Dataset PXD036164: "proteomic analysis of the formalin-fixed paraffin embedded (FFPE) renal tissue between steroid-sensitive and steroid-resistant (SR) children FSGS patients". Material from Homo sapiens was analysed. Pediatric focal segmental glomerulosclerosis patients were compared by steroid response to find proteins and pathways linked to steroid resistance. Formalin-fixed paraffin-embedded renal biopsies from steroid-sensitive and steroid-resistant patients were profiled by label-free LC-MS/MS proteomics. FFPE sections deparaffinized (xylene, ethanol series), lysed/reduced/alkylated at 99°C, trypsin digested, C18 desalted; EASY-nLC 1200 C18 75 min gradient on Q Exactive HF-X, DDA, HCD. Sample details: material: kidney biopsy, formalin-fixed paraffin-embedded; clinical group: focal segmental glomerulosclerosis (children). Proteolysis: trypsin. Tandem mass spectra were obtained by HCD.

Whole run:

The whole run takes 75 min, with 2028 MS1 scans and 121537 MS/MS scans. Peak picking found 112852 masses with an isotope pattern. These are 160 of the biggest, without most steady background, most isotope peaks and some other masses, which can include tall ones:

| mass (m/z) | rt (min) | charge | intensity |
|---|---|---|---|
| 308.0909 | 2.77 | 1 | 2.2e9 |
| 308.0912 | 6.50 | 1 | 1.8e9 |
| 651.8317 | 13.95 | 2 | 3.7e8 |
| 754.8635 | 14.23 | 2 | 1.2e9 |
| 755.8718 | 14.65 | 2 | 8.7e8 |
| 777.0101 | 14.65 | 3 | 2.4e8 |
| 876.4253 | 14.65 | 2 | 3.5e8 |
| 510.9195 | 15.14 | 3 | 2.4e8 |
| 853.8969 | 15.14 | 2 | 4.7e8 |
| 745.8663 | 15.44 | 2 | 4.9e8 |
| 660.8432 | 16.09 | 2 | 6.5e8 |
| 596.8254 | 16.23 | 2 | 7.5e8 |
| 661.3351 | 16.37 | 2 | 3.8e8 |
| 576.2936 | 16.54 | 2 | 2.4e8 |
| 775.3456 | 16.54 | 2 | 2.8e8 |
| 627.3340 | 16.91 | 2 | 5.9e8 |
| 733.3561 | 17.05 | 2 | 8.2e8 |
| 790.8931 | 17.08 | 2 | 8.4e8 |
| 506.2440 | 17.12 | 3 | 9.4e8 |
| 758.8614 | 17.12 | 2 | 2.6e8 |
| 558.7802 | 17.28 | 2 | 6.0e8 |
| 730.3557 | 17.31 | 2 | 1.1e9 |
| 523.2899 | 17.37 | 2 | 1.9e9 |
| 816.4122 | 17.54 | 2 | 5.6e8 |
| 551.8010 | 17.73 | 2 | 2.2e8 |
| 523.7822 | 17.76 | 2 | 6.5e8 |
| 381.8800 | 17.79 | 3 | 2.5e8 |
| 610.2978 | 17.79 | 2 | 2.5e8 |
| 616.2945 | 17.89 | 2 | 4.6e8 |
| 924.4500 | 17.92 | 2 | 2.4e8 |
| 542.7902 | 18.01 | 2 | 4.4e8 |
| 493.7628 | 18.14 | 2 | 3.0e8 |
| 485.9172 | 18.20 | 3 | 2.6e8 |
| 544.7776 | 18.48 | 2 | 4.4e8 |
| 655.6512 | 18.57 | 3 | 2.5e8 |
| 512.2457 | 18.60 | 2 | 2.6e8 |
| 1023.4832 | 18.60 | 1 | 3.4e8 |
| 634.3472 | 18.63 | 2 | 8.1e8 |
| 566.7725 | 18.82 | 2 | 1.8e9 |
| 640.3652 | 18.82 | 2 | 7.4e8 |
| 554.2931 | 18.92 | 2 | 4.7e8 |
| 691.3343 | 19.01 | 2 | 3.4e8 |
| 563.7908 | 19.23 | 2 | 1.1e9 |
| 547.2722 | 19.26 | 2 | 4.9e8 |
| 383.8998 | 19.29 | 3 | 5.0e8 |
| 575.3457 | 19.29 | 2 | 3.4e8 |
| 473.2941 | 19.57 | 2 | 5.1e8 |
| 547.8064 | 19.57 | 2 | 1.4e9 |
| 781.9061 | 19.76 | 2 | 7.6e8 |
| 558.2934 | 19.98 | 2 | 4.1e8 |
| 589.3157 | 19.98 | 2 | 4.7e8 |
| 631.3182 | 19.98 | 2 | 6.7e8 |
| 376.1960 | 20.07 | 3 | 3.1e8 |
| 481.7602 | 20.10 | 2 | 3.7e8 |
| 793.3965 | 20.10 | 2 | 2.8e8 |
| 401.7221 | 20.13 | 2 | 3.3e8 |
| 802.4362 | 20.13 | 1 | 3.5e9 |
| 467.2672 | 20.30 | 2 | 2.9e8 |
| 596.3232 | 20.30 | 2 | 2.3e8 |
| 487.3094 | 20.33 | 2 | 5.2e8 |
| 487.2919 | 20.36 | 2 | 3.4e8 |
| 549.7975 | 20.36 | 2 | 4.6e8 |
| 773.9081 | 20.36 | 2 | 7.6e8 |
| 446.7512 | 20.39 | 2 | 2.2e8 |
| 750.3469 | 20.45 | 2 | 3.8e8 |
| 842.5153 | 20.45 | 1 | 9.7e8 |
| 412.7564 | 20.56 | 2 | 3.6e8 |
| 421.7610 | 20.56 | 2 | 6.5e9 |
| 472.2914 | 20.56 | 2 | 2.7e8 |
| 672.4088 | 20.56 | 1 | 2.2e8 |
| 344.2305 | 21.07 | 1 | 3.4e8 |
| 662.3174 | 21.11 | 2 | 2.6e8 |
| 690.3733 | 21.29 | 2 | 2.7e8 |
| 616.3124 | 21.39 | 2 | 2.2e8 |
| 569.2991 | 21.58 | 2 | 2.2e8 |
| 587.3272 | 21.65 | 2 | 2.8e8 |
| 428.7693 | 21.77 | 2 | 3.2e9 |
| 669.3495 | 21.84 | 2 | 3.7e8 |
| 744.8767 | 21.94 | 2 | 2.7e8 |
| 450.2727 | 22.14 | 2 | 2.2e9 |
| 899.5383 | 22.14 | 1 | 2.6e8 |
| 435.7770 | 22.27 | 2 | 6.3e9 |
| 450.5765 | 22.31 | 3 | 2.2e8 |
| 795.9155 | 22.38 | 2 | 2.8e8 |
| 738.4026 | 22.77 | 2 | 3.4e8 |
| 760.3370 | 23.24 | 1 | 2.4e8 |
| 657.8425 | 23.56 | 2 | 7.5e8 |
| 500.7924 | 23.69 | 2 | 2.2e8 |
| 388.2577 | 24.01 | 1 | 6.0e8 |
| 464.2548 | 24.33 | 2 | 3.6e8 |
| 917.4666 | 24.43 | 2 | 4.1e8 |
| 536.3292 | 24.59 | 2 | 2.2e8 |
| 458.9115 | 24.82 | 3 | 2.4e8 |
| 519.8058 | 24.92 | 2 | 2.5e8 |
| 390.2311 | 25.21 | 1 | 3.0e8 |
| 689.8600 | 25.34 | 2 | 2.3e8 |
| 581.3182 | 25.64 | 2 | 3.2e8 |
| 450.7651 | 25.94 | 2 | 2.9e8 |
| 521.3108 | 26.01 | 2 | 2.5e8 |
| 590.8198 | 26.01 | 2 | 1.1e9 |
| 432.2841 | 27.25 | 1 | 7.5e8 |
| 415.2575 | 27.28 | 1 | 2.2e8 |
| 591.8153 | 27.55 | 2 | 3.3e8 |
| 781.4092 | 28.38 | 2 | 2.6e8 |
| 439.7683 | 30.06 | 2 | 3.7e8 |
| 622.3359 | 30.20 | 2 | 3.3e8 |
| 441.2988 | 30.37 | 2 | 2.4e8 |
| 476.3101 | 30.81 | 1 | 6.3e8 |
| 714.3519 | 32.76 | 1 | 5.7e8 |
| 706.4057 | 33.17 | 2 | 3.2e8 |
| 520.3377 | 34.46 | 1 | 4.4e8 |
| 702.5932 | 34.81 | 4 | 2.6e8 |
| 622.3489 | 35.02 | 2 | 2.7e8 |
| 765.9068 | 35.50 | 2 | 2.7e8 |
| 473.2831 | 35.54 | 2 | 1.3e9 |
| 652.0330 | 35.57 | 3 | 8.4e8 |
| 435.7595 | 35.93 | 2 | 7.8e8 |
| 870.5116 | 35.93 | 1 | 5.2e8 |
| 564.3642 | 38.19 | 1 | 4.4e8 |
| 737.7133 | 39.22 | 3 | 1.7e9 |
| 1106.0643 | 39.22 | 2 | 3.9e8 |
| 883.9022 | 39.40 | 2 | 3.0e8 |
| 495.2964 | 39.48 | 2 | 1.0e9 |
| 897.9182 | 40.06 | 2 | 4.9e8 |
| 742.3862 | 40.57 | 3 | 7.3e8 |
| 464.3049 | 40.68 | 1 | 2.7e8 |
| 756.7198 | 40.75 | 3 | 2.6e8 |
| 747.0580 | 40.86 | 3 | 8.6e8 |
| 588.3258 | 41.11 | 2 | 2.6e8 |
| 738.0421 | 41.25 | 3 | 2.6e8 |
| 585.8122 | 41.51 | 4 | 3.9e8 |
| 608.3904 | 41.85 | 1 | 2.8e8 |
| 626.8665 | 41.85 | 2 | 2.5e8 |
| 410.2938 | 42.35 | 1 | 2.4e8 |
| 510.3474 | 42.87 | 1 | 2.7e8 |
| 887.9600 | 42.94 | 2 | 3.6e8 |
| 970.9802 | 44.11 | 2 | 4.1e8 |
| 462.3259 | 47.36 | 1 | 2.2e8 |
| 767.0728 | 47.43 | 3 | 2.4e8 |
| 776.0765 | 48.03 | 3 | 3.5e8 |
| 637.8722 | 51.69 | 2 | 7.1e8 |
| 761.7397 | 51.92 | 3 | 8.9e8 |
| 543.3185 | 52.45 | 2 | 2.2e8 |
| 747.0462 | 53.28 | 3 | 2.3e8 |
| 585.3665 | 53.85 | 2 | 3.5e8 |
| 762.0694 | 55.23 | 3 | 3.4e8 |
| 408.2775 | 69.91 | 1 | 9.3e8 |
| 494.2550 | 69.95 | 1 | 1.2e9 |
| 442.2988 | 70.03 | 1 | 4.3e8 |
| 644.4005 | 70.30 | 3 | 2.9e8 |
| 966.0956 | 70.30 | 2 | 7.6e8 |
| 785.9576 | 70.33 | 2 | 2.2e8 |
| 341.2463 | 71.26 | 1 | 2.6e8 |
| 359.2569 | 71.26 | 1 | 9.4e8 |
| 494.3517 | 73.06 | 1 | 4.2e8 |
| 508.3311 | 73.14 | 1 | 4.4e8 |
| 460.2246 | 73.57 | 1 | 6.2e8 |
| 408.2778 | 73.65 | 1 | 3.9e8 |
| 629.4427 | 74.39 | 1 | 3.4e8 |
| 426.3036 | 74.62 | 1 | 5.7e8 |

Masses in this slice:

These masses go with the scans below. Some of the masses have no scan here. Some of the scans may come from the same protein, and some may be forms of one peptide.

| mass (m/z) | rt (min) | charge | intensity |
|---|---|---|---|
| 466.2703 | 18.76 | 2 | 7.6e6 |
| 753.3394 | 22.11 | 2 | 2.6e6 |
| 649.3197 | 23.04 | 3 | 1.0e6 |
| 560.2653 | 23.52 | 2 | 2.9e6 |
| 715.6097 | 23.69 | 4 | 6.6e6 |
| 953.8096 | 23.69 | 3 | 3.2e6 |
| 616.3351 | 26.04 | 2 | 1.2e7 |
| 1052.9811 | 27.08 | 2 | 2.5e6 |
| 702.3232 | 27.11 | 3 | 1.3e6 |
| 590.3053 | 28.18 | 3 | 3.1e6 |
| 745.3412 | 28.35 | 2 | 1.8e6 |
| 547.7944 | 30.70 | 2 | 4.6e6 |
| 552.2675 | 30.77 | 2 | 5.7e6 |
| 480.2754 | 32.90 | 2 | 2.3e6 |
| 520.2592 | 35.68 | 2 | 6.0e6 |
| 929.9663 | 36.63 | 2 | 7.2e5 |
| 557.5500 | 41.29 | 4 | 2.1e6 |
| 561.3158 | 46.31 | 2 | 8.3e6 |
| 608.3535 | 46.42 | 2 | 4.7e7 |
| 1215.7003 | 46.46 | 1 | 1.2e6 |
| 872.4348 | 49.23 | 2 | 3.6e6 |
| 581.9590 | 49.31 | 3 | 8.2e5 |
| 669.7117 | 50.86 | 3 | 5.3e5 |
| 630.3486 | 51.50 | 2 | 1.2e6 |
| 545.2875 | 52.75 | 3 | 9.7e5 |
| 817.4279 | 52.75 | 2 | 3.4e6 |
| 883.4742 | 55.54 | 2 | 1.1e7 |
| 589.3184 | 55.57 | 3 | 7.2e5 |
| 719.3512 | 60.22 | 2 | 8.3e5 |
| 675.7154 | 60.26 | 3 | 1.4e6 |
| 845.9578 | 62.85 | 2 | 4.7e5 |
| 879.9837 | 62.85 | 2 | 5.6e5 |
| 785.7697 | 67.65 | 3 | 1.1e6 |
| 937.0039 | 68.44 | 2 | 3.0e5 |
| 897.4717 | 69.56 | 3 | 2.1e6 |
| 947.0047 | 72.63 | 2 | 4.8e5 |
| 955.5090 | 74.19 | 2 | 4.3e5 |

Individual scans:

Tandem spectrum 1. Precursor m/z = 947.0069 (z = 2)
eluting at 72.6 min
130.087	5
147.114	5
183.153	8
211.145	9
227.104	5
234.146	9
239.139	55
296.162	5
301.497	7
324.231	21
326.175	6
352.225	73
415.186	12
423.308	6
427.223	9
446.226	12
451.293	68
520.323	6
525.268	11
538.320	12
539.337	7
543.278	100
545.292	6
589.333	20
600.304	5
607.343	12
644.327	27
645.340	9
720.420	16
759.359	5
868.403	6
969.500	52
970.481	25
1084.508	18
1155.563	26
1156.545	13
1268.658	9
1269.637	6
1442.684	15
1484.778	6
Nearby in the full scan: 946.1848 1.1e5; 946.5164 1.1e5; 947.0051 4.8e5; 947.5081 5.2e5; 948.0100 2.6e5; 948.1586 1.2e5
Top candidate: [Formyl]-IPIVSSLADPLDTPPDSK, good, 90%
Fragment annotation: y1-NH3 (130.087), y1 (147.114), a2 (211.145), y2 (234.146), b2 (239.139), int TPP (296.162), a3 (324.231), int DPL (326.175), b3 (352.225), int PLDT (427.223), y4 (446.226), b4 (451.293), b5-H2O (520.323), y5-H2O (525.268), b5 (538.320), y5 (543.278), b6-H2O (607.343), y6 (644.327), b7-H2O (720.420), y7 (759.359), y9 (969.500), y10 (1084.508), y11 (1155.563), y12 (1268.658), y14 (1442.684)

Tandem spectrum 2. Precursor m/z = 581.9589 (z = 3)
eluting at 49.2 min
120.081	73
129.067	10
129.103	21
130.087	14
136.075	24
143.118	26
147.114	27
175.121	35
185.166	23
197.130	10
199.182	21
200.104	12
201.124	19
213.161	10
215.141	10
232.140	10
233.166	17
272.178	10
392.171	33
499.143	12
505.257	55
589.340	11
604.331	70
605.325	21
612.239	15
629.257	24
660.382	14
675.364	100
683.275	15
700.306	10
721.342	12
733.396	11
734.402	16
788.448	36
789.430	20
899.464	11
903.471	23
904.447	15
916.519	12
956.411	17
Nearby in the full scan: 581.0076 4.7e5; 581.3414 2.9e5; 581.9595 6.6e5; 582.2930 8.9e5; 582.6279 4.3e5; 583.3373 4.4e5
Top candidate: DGDNNLAQQLAVLC[Carbamidomethyl]GR, firm, 99%
Fragment annotation: y1 (175.121), int VL-CO (185.166), int AQ (200.104), int VL (213.161), y2 (232.140), y3 (392.171), b5-NH3 (499.143), y4 (505.257), y5 (604.331), b6 (629.257), y6 (675.364), b7-NH3 (683.275), y7 (788.448), y8-NH3 (899.464), y8 (916.519), b9 (956.411)

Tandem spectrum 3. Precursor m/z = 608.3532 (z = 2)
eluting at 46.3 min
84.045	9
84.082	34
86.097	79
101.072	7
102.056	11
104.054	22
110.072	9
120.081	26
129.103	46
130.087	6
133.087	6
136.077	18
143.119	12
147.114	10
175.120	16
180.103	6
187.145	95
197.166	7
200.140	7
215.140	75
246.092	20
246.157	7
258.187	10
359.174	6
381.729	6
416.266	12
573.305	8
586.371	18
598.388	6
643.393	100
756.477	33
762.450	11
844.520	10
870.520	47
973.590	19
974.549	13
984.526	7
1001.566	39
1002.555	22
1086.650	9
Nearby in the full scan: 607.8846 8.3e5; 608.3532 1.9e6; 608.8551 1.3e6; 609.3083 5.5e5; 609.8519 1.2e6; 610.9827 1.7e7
Top candidate: TLMNLGGLAVAR, firm, 99%
Fragment annotation: L/I immonium (86.097), M immonium (104.054), y1 (175.120), a2 (187.145), b2 (215.140), int MN (246.092), y2 (246.157), int LMN (359.174), y4 (416.266), b5 (573.305), y6 (586.371), y7 (643.393), y8 (756.477), y9 (870.520), y10-NH3 (984.526), y10 (1001.566)

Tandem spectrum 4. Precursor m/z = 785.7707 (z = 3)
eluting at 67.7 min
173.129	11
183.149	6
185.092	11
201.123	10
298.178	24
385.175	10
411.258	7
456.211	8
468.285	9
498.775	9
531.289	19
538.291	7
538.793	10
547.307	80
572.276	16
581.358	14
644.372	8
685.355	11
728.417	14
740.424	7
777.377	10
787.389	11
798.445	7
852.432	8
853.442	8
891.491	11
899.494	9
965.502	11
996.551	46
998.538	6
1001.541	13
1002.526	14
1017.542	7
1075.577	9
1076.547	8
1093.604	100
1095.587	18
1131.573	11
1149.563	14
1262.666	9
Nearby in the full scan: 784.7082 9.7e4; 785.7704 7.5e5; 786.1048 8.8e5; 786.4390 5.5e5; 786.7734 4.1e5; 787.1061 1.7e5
Top candidate: SPLLGIFYGSNLPPTIISHSNK, firm, 99%
Fragment annotation: int IS-CO (173.129), b2 (185.092), int IS (201.123), b3 (298.178), b4 (411.258), b5 (468.285), y9 2+ (498.775), y10-H2O 2+ (538.291), y10-NH3 2+ (538.793), y10 2+ (547.307), y5 (572.276), b6 (581.358), y6 (685.355), y7 (798.445), b8 (891.491), y8 (899.494), y9 (996.551), b10-H2O (1017.542), y10-H2O (1075.577), y10 (1093.604), b11-H2O (1131.573), b12 (1262.666)

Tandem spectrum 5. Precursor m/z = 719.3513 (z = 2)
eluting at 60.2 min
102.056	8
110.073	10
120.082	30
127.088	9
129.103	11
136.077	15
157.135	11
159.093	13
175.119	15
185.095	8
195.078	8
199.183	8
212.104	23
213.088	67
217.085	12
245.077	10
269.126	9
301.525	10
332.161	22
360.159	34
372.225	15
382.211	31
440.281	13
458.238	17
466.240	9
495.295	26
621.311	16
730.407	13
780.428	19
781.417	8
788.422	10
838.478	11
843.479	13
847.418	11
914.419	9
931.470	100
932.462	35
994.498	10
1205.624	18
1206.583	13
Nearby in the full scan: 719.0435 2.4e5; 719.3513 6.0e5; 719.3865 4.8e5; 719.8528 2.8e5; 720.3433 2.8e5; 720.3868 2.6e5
Top candidate: [Formyl]-SPFFPNVYPGER, good, 85%
Fragment annotation: E immonium (102.056), F immonium (120.082), Y immonium (136.077), y1 (175.119), a2 (185.095), b2-H2O (195.078), int PN (212.104), b2 (213.088), a3 (332.161), b3 (360.159), y4 (458.238), y8 2+ (466.240), y5 (621.311), y8 (931.470)

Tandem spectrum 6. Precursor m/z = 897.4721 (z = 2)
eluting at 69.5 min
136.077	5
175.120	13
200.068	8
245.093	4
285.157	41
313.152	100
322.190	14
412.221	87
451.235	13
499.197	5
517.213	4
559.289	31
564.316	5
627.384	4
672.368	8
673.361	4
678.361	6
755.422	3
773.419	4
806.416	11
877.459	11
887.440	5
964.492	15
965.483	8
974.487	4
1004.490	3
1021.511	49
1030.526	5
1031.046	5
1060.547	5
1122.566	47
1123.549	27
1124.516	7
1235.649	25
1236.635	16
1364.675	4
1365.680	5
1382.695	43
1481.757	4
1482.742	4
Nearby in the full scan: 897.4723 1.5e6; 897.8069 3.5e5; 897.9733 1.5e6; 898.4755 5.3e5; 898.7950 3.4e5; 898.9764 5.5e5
Top candidate: [Formyl]-GNLVFLTGSAQNIEFR, good, 90%
Fragment annotation: y1 (175.120), b2 (200.068), a3 (285.157), b3 (313.152), y2 (322.190), b4 (412.221), y3 (451.235), b5 (559.289), y4 (564.316), b6 (672.368), y5 (678.361), b7-H2O (755.422), b7 (773.419), y6 (806.416), y7 (877.459), y8 (964.492), y9-NH3 (1004.490), y9 (1021.511), y10 (1122.566), y11 (1235.649), y12-H2O (1364.675), y12-NH3 (1365.680), y12 (1382.695), y13 (1481.757)

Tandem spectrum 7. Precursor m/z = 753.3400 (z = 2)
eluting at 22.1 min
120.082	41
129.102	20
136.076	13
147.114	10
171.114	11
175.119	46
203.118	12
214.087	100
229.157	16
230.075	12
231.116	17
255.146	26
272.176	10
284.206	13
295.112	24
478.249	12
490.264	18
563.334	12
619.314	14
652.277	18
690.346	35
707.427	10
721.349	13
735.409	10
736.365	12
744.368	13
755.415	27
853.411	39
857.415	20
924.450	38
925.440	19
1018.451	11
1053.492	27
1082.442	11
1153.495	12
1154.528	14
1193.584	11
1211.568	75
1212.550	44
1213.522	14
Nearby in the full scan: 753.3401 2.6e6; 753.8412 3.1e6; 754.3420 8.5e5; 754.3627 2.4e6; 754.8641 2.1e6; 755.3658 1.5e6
Top candidate: FM[Oxidation]GTEAYAESIDR, firm, 99%
Fragment annotation: F immonium (120.082), Y immonium (136.076), y1 (175.119), b2-CH4SO (231.116), b2 (295.112), y4 (490.264), y5 (619.314), y6 (690.346), y7 (853.411), y8 (924.450), y9 (1053.492), y10 (1154.528), y11 (1211.568)

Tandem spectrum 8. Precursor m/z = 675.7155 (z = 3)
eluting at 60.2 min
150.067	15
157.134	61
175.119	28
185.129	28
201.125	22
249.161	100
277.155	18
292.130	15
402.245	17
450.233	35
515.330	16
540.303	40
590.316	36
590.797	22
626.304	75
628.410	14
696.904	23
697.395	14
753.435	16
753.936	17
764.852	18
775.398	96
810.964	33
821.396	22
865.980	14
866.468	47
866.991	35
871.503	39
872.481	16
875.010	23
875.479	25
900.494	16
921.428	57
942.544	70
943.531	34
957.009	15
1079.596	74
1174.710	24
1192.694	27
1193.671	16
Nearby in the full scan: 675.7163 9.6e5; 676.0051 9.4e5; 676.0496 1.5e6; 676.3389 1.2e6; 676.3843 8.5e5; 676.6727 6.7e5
Top candidate: LYQDLSLLHANELLLNR, firm, 99%
Fragment annotation: y1 (175.119), int LS (201.125), a2 (249.161), b2 (277.155), int YQ (292.130), y3 (402.245), y4 (515.330), y9 2+ (540.303), y5 (628.410), y12 2+ (696.904), y13 2+ (753.435), y13 2+ isotope (753.936), y14 2+ (810.964), y15-H2O 2+ (865.980), y15-NH3 2+ (866.468), y7 (871.503), y8 (942.544), y9 (1079.596), y10 (1192.694)

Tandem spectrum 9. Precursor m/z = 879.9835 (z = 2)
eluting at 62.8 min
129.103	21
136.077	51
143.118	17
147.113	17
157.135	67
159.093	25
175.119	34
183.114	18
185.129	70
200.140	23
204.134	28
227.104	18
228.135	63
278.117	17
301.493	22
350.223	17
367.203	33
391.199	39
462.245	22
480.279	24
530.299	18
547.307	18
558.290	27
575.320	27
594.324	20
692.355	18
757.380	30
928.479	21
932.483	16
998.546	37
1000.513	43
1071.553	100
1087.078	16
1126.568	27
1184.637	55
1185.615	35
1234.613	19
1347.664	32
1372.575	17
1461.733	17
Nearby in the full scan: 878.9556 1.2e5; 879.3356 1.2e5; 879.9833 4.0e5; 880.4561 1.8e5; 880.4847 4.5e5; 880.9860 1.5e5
Top candidate: AILNYIASK[Formyl]YNLYGK, good, 90%
Fragment annotation: y1-H2O (129.103), Y immonium (136.077), y1 (147.113), a2 (157.135), b2 (185.129), int LN-CO (200.140), y2 (204.134), int LN (228.135), y3 (367.203), int LNY (391.199), y4 (480.279), b5-NH3 (558.290), b5 (575.320), y5 (594.324), y6 (757.380), y8 (1000.513), y9 (1071.553), y10 (1184.637), y12 (1461.733)

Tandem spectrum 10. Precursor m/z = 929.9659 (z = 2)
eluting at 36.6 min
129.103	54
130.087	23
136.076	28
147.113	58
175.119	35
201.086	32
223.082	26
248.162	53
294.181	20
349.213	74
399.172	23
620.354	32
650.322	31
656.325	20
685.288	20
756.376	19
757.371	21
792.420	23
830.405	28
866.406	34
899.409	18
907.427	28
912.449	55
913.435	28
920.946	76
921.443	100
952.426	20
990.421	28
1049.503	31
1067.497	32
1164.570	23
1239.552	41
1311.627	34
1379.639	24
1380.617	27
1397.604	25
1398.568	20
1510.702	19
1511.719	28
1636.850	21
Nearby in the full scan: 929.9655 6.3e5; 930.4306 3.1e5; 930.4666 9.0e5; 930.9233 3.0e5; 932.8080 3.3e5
Top candidate: unassigned

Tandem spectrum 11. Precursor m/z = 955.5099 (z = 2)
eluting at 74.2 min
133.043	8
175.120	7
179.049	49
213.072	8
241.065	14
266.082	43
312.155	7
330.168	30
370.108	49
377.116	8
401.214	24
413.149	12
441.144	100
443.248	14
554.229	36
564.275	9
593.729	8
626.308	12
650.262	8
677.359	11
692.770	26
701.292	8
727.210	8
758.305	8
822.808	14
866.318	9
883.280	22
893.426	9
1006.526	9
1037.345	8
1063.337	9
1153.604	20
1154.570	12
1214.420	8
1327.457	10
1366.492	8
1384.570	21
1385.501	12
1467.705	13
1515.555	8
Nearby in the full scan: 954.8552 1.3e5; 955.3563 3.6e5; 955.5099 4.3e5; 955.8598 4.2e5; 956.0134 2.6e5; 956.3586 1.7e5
Top candidate: [Formyl]-STLINSLFLTDLYPER, fair, 80%
Fragment annotation: y1 (175.120), b3-H2O (312.155), b3 (330.168), y3 (401.214), b4 (443.248), y4 (564.275), b6-H2O (626.308), y5 (677.359), y7 (893.426), y8 (1006.526), y9 (1153.604)

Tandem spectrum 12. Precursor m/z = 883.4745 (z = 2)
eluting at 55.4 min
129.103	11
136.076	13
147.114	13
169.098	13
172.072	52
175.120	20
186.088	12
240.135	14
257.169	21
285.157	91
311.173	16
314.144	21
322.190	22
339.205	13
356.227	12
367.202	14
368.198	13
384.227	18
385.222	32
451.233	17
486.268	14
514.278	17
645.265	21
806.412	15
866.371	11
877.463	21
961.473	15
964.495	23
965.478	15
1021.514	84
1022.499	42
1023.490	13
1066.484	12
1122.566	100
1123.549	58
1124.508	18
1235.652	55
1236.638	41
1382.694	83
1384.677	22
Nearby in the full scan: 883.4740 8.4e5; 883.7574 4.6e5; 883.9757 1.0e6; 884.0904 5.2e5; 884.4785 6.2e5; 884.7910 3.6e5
Relative to scan 6, the neutral mass is about 28.00 Da lighter. Recurring here: scan 6's y3, y6, y7, y8, y9, y10, y11 and y12. Moved by the same mass: that scan's b2 to 172.072, b3 to 285.157, b4 to 384.227.
Top candidate: GNLVFLTGSAQNIEFR, firm, 99%
Fragment annotation: b2 (172.072), y1 (175.120), b3 (285.157), y2 (322.190), b4-NH3 (367.202), b4 (384.227), y3 (451.233), b5-NH3 (514.278), y6 (806.412), y7 (877.463), y8 (964.495), y9 (1021.514), y10 (1122.566), y11 (1235.652), y12 (1382.694)

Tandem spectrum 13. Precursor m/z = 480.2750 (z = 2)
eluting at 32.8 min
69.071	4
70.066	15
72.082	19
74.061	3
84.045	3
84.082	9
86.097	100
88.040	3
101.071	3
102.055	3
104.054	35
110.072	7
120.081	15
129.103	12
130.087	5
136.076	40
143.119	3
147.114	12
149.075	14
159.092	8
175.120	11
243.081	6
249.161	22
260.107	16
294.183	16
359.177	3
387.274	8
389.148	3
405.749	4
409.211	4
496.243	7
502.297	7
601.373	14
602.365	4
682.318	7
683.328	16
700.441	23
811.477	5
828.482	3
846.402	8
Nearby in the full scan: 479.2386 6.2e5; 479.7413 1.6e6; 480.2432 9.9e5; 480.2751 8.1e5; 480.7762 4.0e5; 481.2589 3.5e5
Top candidate: MQVVDLVR, firm, 99%
Fragment annotation: V immonium (72.082), Q-NH3 immonium (84.045), L/I immonium (86.097), D immonium (88.040), Q immonium (101.071), M immonium (104.054), y1 (175.120), b2-NH3 (243.081), b2 (260.107), b3 (359.177), y3 (387.274), y7-H2O 2+ (405.749), y4 (502.297), y5 (601.373), y6 (700.441), y7-NH3 (811.477)

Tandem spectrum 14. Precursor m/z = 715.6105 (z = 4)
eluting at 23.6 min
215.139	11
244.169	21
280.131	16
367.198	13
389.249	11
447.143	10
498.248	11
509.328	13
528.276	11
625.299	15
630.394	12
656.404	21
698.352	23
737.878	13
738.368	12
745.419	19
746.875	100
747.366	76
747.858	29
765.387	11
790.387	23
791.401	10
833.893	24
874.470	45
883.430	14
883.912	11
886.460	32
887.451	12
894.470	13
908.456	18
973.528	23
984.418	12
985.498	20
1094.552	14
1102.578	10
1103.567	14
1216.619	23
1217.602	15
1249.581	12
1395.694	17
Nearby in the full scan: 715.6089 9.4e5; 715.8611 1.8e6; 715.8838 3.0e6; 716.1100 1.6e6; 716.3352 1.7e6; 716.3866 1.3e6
Top candidate: EAPAPTPTSLEVSSPPDTTEEVDHKPK, good, 90%
Fragment annotation: y2 (244.169), b3-H2O (280.131), y13 3+ (498.248), y4 (509.328), int PTSLE (528.276), y12 2+ (698.352), y13-H2O 2+ (737.878), y13-NH3 2+ (738.368), y13 2+ (746.875), b8-H2O (747.366), b8 (765.387), y14 2+ (790.387), y15 2+ (833.893), y16 2+ (883.430), b11 (1094.552), y12 (1395.694)

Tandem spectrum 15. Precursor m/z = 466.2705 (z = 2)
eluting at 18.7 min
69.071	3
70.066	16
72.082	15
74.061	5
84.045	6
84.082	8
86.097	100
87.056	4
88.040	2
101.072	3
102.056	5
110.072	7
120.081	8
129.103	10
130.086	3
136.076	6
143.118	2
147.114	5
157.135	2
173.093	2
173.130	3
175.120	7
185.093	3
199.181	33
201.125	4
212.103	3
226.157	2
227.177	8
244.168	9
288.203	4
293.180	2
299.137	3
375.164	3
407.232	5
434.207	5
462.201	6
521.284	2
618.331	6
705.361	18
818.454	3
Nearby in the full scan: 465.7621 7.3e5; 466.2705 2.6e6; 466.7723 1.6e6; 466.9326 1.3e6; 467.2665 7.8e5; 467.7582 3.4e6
Top candidate: IISPNYPK, firm, 99%
Fragment annotation: P immonium (70.066), K-NH3 immonium (84.082), L/I immonium (86.097), N immonium (87.056), y1-H2O (129.103), y1-NH3 (130.086), Y immonium (136.076), y1 (147.114), int IS-CO (173.130), int SP (185.093), a2 (199.181), int IS (201.125), int PN (212.103), y2-H2O (226.157), b2 (227.177), y2 (244.168), int SPN (299.137), y3 (407.232), int SPNY (462.201), y5 (618.331), y6 (705.361), y7 (818.454)

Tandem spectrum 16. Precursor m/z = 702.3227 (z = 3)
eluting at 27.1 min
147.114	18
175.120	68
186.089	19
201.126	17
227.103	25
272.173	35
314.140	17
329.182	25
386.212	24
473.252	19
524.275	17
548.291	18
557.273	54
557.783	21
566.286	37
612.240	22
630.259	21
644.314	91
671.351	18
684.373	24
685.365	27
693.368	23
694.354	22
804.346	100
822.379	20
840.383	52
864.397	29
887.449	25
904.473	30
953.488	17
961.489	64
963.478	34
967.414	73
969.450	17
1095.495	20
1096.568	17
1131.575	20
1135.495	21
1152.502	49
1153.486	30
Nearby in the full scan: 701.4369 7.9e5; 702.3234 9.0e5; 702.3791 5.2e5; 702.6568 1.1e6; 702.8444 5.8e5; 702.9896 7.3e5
Top candidate: N[Deamidated]GGSPESPIIGQYC[Carbamidomethyl]GNSNPR, good, 85%
Fragment annotation: y1 (175.120), int GQ (186.089), int PE (227.103), y2 (272.173), y6-NH3 2+ (314.140), y3 (386.212), y4 (473.252), int PESPI (524.275), b7-H2O (612.240), y6 (644.314), y7 (804.346), b9-H2O (822.379), b9 (840.383), y8 (967.414), y10 (1152.502)

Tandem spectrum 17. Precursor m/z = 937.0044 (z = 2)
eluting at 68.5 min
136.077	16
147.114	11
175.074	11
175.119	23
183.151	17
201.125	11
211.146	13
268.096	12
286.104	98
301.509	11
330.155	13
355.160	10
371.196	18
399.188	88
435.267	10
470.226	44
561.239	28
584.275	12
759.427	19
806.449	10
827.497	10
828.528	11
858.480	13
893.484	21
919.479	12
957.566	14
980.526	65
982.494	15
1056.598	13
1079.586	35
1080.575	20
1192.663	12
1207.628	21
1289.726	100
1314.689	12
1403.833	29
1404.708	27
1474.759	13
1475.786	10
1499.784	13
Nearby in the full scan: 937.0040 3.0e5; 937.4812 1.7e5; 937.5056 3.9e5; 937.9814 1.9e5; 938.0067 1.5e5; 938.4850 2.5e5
Top candidate: [Formyl]-EQLANPIVSSGNSLFLR, good, 90%
Fragment annotation: int SS (175.074), y1 (175.119), int PI-CO (183.151), int SL (201.125), int PI (211.146), b2-H2O (268.096), b2 (286.104), a3 (371.196), b3 (399.188), y3 (435.267), b4 (470.226), b5 (584.275), y7 (806.449), y16 2+ (858.480), b8 (893.484), y9 (980.526), y10 (1079.586), y11 (1192.663), y12 (1289.726)

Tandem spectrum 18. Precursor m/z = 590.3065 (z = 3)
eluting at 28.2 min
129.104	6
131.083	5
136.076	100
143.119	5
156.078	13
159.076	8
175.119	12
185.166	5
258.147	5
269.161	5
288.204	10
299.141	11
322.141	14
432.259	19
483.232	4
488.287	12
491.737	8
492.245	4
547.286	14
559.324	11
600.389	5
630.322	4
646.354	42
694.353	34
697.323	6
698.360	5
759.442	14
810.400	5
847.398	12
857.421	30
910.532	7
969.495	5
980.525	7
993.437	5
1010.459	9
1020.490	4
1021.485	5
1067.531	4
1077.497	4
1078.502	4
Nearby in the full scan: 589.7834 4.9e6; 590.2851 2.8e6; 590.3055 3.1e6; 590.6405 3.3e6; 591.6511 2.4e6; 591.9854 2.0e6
Top candidate: no reliable match

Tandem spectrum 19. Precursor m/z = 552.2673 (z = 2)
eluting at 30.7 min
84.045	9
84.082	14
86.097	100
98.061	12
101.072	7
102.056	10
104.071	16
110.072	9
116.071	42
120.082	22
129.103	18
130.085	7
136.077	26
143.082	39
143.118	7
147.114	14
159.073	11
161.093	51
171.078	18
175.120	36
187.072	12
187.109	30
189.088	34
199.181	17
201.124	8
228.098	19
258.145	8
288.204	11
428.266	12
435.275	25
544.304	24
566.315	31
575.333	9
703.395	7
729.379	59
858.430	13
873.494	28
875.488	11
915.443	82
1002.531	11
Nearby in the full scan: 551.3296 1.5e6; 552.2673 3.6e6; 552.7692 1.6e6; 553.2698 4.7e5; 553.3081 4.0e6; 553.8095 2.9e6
Top candidate: STGEYMFIR, firm, 99%
Fragment annotation: E-H2O immonium (84.045), L/I immonium (86.097), E immonium (102.056), F immonium (120.082), Y immonium (136.077), a2 (161.093), b2-H2O (171.078), y1 (175.120), int GE (187.072), b2 (189.088), b3-H2O (228.098), y2 (288.204), y3 (435.275), y4 (566.315), y5 (729.379), y6 (858.430), y7 (915.443)

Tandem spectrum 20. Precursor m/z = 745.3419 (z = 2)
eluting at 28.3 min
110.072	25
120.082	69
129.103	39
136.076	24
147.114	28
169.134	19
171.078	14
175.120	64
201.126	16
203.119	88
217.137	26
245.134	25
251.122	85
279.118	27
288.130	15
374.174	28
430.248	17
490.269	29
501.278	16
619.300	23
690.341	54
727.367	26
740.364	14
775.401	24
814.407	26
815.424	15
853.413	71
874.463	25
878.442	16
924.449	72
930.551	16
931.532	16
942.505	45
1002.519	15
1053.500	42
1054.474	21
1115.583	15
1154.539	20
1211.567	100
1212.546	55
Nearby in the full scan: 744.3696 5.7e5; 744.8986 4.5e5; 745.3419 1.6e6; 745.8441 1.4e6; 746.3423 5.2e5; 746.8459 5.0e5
Relative to scan 7, the neutral mass is about 16.00 Da lighter. Recurring here: scan 7's y4, y5, y6, y7, y8, y9, y10 and y11. Moved by the same mass: scan 7's b2 to 279.118.
Top candidate: FMGTEAYAESIDR, firm, 99%
Fragment annotation: F immonium (120.082), Y immonium (136.076), y1 (175.120), int SI (201.126), a2 (251.122), b2 (279.118), y4 (490.269), y5 (619.300), y6 (690.341), y7 (853.413), y8 (924.449), y9 (1053.500), y10 (1154.539), y11 (1211.567)

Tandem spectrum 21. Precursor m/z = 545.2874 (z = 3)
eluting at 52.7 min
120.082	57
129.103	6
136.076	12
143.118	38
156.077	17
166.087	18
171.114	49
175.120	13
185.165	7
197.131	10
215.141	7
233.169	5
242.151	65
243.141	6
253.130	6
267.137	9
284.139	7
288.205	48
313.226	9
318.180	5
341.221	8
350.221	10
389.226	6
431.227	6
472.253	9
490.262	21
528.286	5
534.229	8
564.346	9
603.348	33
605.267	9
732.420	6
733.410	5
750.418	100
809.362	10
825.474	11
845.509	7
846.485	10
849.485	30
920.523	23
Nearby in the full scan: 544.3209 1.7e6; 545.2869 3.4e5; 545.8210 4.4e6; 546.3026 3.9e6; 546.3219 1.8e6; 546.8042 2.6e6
Top candidate: LGALSGAAALGFASYGAH, good, 85%
Fragment annotation: F immonium (120.082), Y immonium (136.076), a2 (143.118), y1 (156.077), b2 (171.114), b3 (242.151), y3 (284.139), int LGF (318.180), y5 (534.229), y6 (605.267), y8 (809.362), b10 (825.474)

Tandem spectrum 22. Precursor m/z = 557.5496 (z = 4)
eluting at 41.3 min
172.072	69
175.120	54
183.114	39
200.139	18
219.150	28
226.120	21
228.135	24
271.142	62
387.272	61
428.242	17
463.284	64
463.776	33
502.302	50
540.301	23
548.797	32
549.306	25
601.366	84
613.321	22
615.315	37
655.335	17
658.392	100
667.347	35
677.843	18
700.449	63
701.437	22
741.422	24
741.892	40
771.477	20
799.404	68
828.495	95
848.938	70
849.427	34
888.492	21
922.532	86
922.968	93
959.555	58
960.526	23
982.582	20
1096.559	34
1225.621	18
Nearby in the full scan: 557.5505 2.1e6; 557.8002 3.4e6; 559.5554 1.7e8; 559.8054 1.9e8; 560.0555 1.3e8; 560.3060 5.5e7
Against scan 13, the neutral mass is about 1267.63 Da heavier. Shared peaks include scan 13's y1, y3, y4 and y5.
Top candidate: INGVFVDKEEHMQVVDLVR, firm, 99%
Fragment annotation: int NG (172.072), y1 (175.120), a2 (200.139), b2 (228.135), int NGV (271.142), y3 (387.272), b8-H2O 2+ (428.242), y4 (502.302), y9 2+ (548.797), y5 (601.366), y10 2+ (613.321), y15 3+ (615.315), y17 3+ (667.347), y11 2+ (677.843), y12 2+ (741.892), y13 2+ (799.404), y7 (828.495), y14 2+ (848.938)

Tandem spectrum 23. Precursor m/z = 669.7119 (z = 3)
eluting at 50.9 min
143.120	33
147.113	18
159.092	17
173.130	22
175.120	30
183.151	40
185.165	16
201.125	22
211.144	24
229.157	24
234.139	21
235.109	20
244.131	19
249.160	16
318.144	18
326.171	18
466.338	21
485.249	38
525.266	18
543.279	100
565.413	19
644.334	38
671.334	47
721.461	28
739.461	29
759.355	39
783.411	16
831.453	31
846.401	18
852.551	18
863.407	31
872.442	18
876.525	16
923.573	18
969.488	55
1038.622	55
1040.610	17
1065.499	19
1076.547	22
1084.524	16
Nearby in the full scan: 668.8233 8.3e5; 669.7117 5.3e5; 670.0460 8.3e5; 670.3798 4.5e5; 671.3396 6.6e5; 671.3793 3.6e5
Compared with scan 1, the neutral mass is about 114.11 Da heavier. Recurring here: that scan's y1, y5, y6, y7, y9 and y10. Moved by the same mass: that scan's b3 to 466.338 (b4 here), b4 to 565.413 (b5 here).
Top candidate: K[Methyl]IPIVSSLADPLDTPPDSK, good, 90%
Fragment annotation: y1 (147.113), int SL-CO (173.130), int IP-CO (183.151), int SL (201.125), int IP (211.144), int DPL (326.171), b4 (466.338), y9 2+ (485.249), y5-H2O (525.266), y5 (543.279), b5 (565.413), y6 (644.334), b7-H2O (721.461), b7 (739.461), y7 (759.355), b8 (852.551), y8 (872.442), y9 (969.488), b10 (1038.622), y10 (1084.524)

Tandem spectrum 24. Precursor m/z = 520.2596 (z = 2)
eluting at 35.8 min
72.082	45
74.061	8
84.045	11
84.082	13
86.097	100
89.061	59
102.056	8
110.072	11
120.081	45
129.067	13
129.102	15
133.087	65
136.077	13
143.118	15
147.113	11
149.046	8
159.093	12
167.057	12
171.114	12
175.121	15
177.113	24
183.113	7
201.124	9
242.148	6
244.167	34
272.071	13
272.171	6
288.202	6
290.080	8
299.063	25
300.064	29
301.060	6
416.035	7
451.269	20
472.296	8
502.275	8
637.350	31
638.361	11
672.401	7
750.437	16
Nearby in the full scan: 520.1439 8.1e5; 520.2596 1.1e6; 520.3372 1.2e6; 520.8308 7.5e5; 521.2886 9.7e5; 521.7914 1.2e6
Top candidate: EC[Carbamidomethyl]IWYIR, firm, 99%
Fragment annotation: E-H2O immonium (84.045), L/I immonium (86.097), a1 (102.056), Y immonium (136.077), W immonium (159.093), y1 (175.121), b2-H2O (272.071), y2 (288.202), b2 (290.080), y3 (451.269), y4 (637.350), y5 (750.437)

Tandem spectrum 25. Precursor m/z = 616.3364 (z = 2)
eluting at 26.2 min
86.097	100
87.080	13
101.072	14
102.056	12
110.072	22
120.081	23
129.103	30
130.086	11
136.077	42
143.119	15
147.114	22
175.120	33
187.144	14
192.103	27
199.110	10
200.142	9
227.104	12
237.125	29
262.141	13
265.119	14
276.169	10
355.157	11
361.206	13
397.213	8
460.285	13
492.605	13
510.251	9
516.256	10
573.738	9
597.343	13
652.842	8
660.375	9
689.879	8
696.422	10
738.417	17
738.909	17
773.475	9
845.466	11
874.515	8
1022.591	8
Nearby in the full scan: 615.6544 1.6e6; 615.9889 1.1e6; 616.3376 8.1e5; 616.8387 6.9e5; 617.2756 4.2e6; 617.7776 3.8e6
Top candidate: GGDQTSLLVVDK, firm, 99%
Fragment annotation: L/I immonium (86.097), Q immonium (101.072), y1-H2O (129.103), y1-NH3 (130.086), y1 (147.114), y2 (262.141), y3 (361.206), y4 (460.285), y7 (773.475), y8 (874.515)

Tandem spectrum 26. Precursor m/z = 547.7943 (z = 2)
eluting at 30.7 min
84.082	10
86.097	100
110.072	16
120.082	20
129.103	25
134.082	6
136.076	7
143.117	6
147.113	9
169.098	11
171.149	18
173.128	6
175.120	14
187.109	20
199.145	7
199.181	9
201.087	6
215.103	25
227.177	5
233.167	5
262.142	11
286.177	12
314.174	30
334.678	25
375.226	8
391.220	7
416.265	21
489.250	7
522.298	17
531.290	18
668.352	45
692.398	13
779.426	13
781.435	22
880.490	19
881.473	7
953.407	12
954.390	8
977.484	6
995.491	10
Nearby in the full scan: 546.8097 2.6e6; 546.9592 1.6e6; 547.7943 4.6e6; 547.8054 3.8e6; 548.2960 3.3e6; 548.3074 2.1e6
Top candidate: VDTSGIFLDK, firm, 99%
Fragment annotation: K-NH3 immonium (84.082), L/I immonium (86.097), F immonium (120.082), y1-H2O (129.103), y1 (147.113), a2 (187.109), b2 (215.103), y2 (262.142), y3 (375.226), y9-H2O 2+ (489.250), y4 (522.298), y6 (692.398), y7 (779.426), y8 (880.490), y9-H2O (977.484), y9 (995.491)

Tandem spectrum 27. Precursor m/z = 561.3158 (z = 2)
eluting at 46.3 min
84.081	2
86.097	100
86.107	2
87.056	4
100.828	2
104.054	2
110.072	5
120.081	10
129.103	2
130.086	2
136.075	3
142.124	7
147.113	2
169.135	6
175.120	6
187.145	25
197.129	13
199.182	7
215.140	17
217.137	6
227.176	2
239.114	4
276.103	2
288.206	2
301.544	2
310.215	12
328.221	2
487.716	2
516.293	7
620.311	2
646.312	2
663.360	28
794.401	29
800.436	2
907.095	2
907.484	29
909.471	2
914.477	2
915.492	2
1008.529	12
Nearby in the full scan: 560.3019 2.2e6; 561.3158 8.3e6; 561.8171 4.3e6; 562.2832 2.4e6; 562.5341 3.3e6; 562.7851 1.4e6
Top candidate: ITLMFNNLR, firm, 99%
Fragment annotation: L/I immonium (86.097), N immonium (87.056), M immonium (104.054), F immonium (120.081), y1 (175.120), a2 (187.145), b2-H2O (197.129), b2 (215.140), y2 (288.206), b3-H2O (310.215), b3 (328.221), y4 (516.293), y5 (663.360), y6 (794.401), y7 (907.484), y8 (1008.529)

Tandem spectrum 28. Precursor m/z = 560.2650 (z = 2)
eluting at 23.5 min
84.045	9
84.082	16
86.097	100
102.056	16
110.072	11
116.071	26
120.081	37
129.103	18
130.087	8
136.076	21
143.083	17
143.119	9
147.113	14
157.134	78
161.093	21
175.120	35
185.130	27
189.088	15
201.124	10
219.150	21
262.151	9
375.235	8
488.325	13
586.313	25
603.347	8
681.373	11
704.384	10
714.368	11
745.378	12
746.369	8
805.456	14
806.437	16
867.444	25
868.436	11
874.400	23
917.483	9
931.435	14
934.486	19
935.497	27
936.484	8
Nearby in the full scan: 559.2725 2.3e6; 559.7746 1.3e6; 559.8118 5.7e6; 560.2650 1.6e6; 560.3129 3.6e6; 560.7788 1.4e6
Relative to scan 19, the neutral mass is about 16.00 Da heavier. Recurring here: scan 19's b2 and y1. Shifted by that mass: scan 19's y5 to 745.378, y7 to 931.435.
Top candidate: STGEYM[Oxidation]FIR, firm, 99%
Fragment annotation: E-H2O immonium (84.045), L/I immonium (86.097), E immonium (102.056), F immonium (120.081), Y immonium (136.076), a2 (161.093), y1 (175.120), b2 (189.088), y5-CH4SO (681.373), y5 (745.378), y7-CH4SO (867.444), y7 (931.435)
Another precursor seems to contribute: AIETTDIISR (2+), giving b2 (185.130), y2 (262.151), y3 (375.235), y4 (488.325), y5 (603.347), y8 (934.486)

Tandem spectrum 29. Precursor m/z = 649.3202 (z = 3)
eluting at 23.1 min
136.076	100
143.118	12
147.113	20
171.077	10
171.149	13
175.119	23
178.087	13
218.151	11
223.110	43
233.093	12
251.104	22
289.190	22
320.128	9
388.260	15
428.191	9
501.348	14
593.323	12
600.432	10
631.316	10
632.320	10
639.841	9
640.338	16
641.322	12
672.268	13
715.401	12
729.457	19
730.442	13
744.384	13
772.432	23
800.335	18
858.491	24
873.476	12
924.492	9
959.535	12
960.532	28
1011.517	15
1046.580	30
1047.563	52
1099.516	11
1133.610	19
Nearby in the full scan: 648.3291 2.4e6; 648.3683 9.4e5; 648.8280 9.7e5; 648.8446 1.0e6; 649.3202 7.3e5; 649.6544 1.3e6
Top candidate: SPENPM[Oxidation]QVSSTGNELAIR, good, 90%
Fragment annotation: y1 (175.119), b6 (672.268), y6 (715.401), y7 (772.432), b7 (800.335), y8 (873.476), y10 (1047.563)
Another precursor seems to contribute: YSSTEEVLVAAK (2+), giving y1 (147.113), y2 (218.151), b2 (251.104), y3 (289.190), y7 (729.457), y8 (858.491), y10 (1046.580), y11 (1133.610)

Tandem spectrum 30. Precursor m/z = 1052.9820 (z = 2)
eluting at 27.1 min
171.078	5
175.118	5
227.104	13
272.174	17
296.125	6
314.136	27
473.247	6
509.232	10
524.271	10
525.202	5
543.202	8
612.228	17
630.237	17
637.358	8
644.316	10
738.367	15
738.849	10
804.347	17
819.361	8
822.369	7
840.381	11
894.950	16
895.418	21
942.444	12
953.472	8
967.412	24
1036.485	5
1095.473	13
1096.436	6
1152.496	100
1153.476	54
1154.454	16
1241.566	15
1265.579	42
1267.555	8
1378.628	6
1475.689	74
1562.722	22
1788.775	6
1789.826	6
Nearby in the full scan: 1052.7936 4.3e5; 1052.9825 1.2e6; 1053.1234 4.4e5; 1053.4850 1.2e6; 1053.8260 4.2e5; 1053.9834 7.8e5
Top candidate: N[Deamidated]GGSPESPIIGQYC[Carbamidomethyl]GNSNPR, tentative, 50%
Fragment annotation: y1 (175.118), int PE (227.104), y2 (272.174), int SPE-H2O (296.125), int SPE (314.136), y4 (473.247), int PESPI (524.271), b6-H2O (525.202), b6 (543.202), b7-H2O (612.228), b7 (630.237), int PESPII (637.358), y6 (644.316), y13 2+ (738.367), y7 (804.347), b9-H2O (822.369), b9 (840.381), b10 (953.472), y8 (967.412), y9 (1095.473), y10 (1152.496), y11 (1265.579), y12 (1378.628), y13 (1475.689), y14 (1562.722)

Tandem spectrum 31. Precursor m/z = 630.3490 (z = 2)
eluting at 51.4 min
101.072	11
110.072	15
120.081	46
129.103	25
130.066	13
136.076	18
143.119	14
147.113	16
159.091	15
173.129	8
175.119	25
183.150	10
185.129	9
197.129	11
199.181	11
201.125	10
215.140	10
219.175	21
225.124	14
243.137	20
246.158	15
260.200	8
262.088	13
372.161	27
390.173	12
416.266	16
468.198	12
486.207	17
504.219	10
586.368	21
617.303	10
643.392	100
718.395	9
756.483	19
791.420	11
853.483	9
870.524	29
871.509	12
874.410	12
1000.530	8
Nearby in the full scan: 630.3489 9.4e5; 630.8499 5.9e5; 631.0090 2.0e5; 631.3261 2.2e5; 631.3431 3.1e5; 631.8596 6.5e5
Compared with scan 3, the neutral mass is about 43.99 Da heavier. Shared peaks include that scan's y1, y2, y4, y6, y7, y8 and y9. Moved by the same mass: scan 3's b5 to 617.303.
Top candidate: [Formyl]-TLM[Oxidation]NLGGLAVAR, fair, 80%; T[Formyl]LM[Oxidation]NLGGLAVAR, speculative, 5%
Fragment annotation under the best match: y1 (175.119), int LA (185.129), a2 (215.140), b2-H2O (225.124), b2 (243.137), y2 (246.158), int M[Oxidation]N (262.088), b3-H2O (372.161), b3 (390.173), y4 (416.266), b4-H2O (486.207), b4 (504.219), y6 (586.368), b5 (617.303), y7 (643.392), y8 (756.483), y9-NH3 (853.483), y9 (870.524), y10-NH3 (1000.530)

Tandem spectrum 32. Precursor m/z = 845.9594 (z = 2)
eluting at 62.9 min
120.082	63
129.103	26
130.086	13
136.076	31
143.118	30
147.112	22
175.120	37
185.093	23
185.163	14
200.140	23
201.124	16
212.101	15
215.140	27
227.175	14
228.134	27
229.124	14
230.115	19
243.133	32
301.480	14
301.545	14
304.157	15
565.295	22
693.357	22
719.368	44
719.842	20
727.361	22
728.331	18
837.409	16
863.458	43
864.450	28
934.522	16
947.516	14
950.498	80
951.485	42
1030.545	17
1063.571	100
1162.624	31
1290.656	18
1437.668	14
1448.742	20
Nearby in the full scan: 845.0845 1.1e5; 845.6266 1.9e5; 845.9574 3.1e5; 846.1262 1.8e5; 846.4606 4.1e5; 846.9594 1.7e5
Top candidate: IEGTQVLSGIQWFGR, firm, 99%
Fragment annotation: F immonium (120.082), y1 (175.120), int QV-CO (200.140), int LS (201.124), a2 (215.140), int QV (228.134), int TQ (230.115), b2 (243.133), y4 (565.295), y5 (693.357), y7 (863.458), y8 (950.498), y9 (1063.571), y10 (1162.624), y13 (1448.742)

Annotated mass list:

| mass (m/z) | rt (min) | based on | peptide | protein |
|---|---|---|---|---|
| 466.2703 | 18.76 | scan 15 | IISPNYPK | CUBN |
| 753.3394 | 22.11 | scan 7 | FM[Oxidation]GTEAYAESIDR | SLC3A1 |
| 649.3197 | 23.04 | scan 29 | SPENPM[Oxidation]QVSSTGNELAIR | CUBN |
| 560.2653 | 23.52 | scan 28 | STGEYM[Oxidation]FIR | CUBN |
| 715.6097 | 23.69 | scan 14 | EAPAPTPTSLEVSSPPDTTEEVDHKPK | PDZK1 |
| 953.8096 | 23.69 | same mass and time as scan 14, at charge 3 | EAPAPTPTSLEVSSPPDTTEEVDHKPK | PDZK1 |
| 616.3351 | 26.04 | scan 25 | GGDQTSLLVVDK | PDZK1 (or a close relative) |
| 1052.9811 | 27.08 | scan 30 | N[Deamidated]GGSPESPIIGQYC[Carbamidomethyl]GNSNPR (only a guess) | CUBN, if the peptide is right |
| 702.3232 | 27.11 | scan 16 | N[Deamidated]GGSPESPIIGQYC[Carbamidomethyl]GNSNPR | CUBN |
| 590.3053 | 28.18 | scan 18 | no label | - |
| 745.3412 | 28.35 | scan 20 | FMGTEAYAESIDR | SLC3A1 |
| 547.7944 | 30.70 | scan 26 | VDTSGIFLDK | SLC3A1 |
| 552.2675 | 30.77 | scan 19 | STGEYMFIR | CUBN |
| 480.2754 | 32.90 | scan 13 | MQVVDLVR | PDZK1 |
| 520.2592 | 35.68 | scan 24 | EC[Carbamidomethyl]IWYIR | CUBN |
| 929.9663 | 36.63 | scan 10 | no label | - |
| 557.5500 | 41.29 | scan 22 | INGVFVDKEEHMQVVDLVR | PDZK1 |
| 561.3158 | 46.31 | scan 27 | ITLMFNNLR | CUBN |
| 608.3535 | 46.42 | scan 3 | TLMNLGGLAVAR | TAGLN2 |
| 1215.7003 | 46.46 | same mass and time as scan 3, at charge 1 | TLMNLGGLAVAR | TAGLN2 |
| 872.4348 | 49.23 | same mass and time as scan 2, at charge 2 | DGDNNLAQQLAVLC[Carbamidomethyl]GR | CUBN |
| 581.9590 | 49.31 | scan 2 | DGDNNLAQQLAVLC[Carbamidomethyl]GR | CUBN |
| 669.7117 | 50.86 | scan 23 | K[Methyl]IPIVSSLADPLDTPPDSK | PDZK1 (or a close relative) |
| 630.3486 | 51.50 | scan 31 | [Formyl]-TLM[Oxidation]NLGGLAVAR (site uncertain) | TAGLN2 |
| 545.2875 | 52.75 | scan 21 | LGALSGAAALGFASYGAH | TMEM256 |
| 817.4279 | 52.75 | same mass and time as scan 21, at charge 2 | LGALSGAAALGFASYGAH | TMEM256 |
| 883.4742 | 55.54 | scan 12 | GNLVFLTGSAQNIEFR | CUBN |
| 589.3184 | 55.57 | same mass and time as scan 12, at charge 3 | GNLVFLTGSAQNIEFR | CUBN |
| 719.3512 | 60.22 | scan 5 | [Formyl]-SPFFPNVYPGER | CUBN |
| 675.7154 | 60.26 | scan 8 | LYQDLSLLHANELLLNR | SLC3A1 |
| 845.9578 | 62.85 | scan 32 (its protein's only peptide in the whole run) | IEGTQVLSGIQWFGR | ITGAL (rests on one peptide) |
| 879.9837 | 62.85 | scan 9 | AILNYIASK[Formyl]YNLYGK | GSTA1 (or a close relative) |
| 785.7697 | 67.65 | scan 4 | SPLLGIFYGSNLPPTIISHSNK | CUBN |
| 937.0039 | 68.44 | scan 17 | [Formyl]-EQLANPIVSSGNSLFLR | CUBN |
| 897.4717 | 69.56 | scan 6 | [Formyl]-GNLVFLTGSAQNIEFR | CUBN |
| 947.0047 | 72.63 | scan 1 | [Formyl]-IPIVSSLADPLDTPPDSK | PDZK1 (or a close relative) |
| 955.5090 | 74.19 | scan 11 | [Formyl]-STLINSLFLTDLYPER (uncertain) | SEPTIN2, if the peptide is right |

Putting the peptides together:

- Scans 1, 13, 14, 22, 23 and 25: 6 peptides of Na(+)/H(+) exchange regulatory cofactor NHE-RF3 (PDZK1, Q5T2W1). These scans cover residues 58-76, 311-322, 351-377 and 467-485 of its 519 residues. 3 of the peptides could also come from a close relative.
- Scans 2, 4, 5, 6, 12, 15, 16, 17, 19, 24, 27, 28 and 29: 11 peptides of Cubilin (CUBN, O60494). These scans cover residues 49-64, 829-840, 1117-1138, 1416-1422, 1470-1487, 1584-1600, 2041-2056, 2064-2072, 2490-2498, 2751-2770 and 2931-2938 of its 3623 residues. Scan 30 may belong here too.
- Scans 7, 8, 20 and 26: 3 peptides of Amino acid transporter heavy chain SLC3A1 (SLC3A1, Q07837). These scans cover residues 380-392, 551-567 and 633-642 of its 685 residues.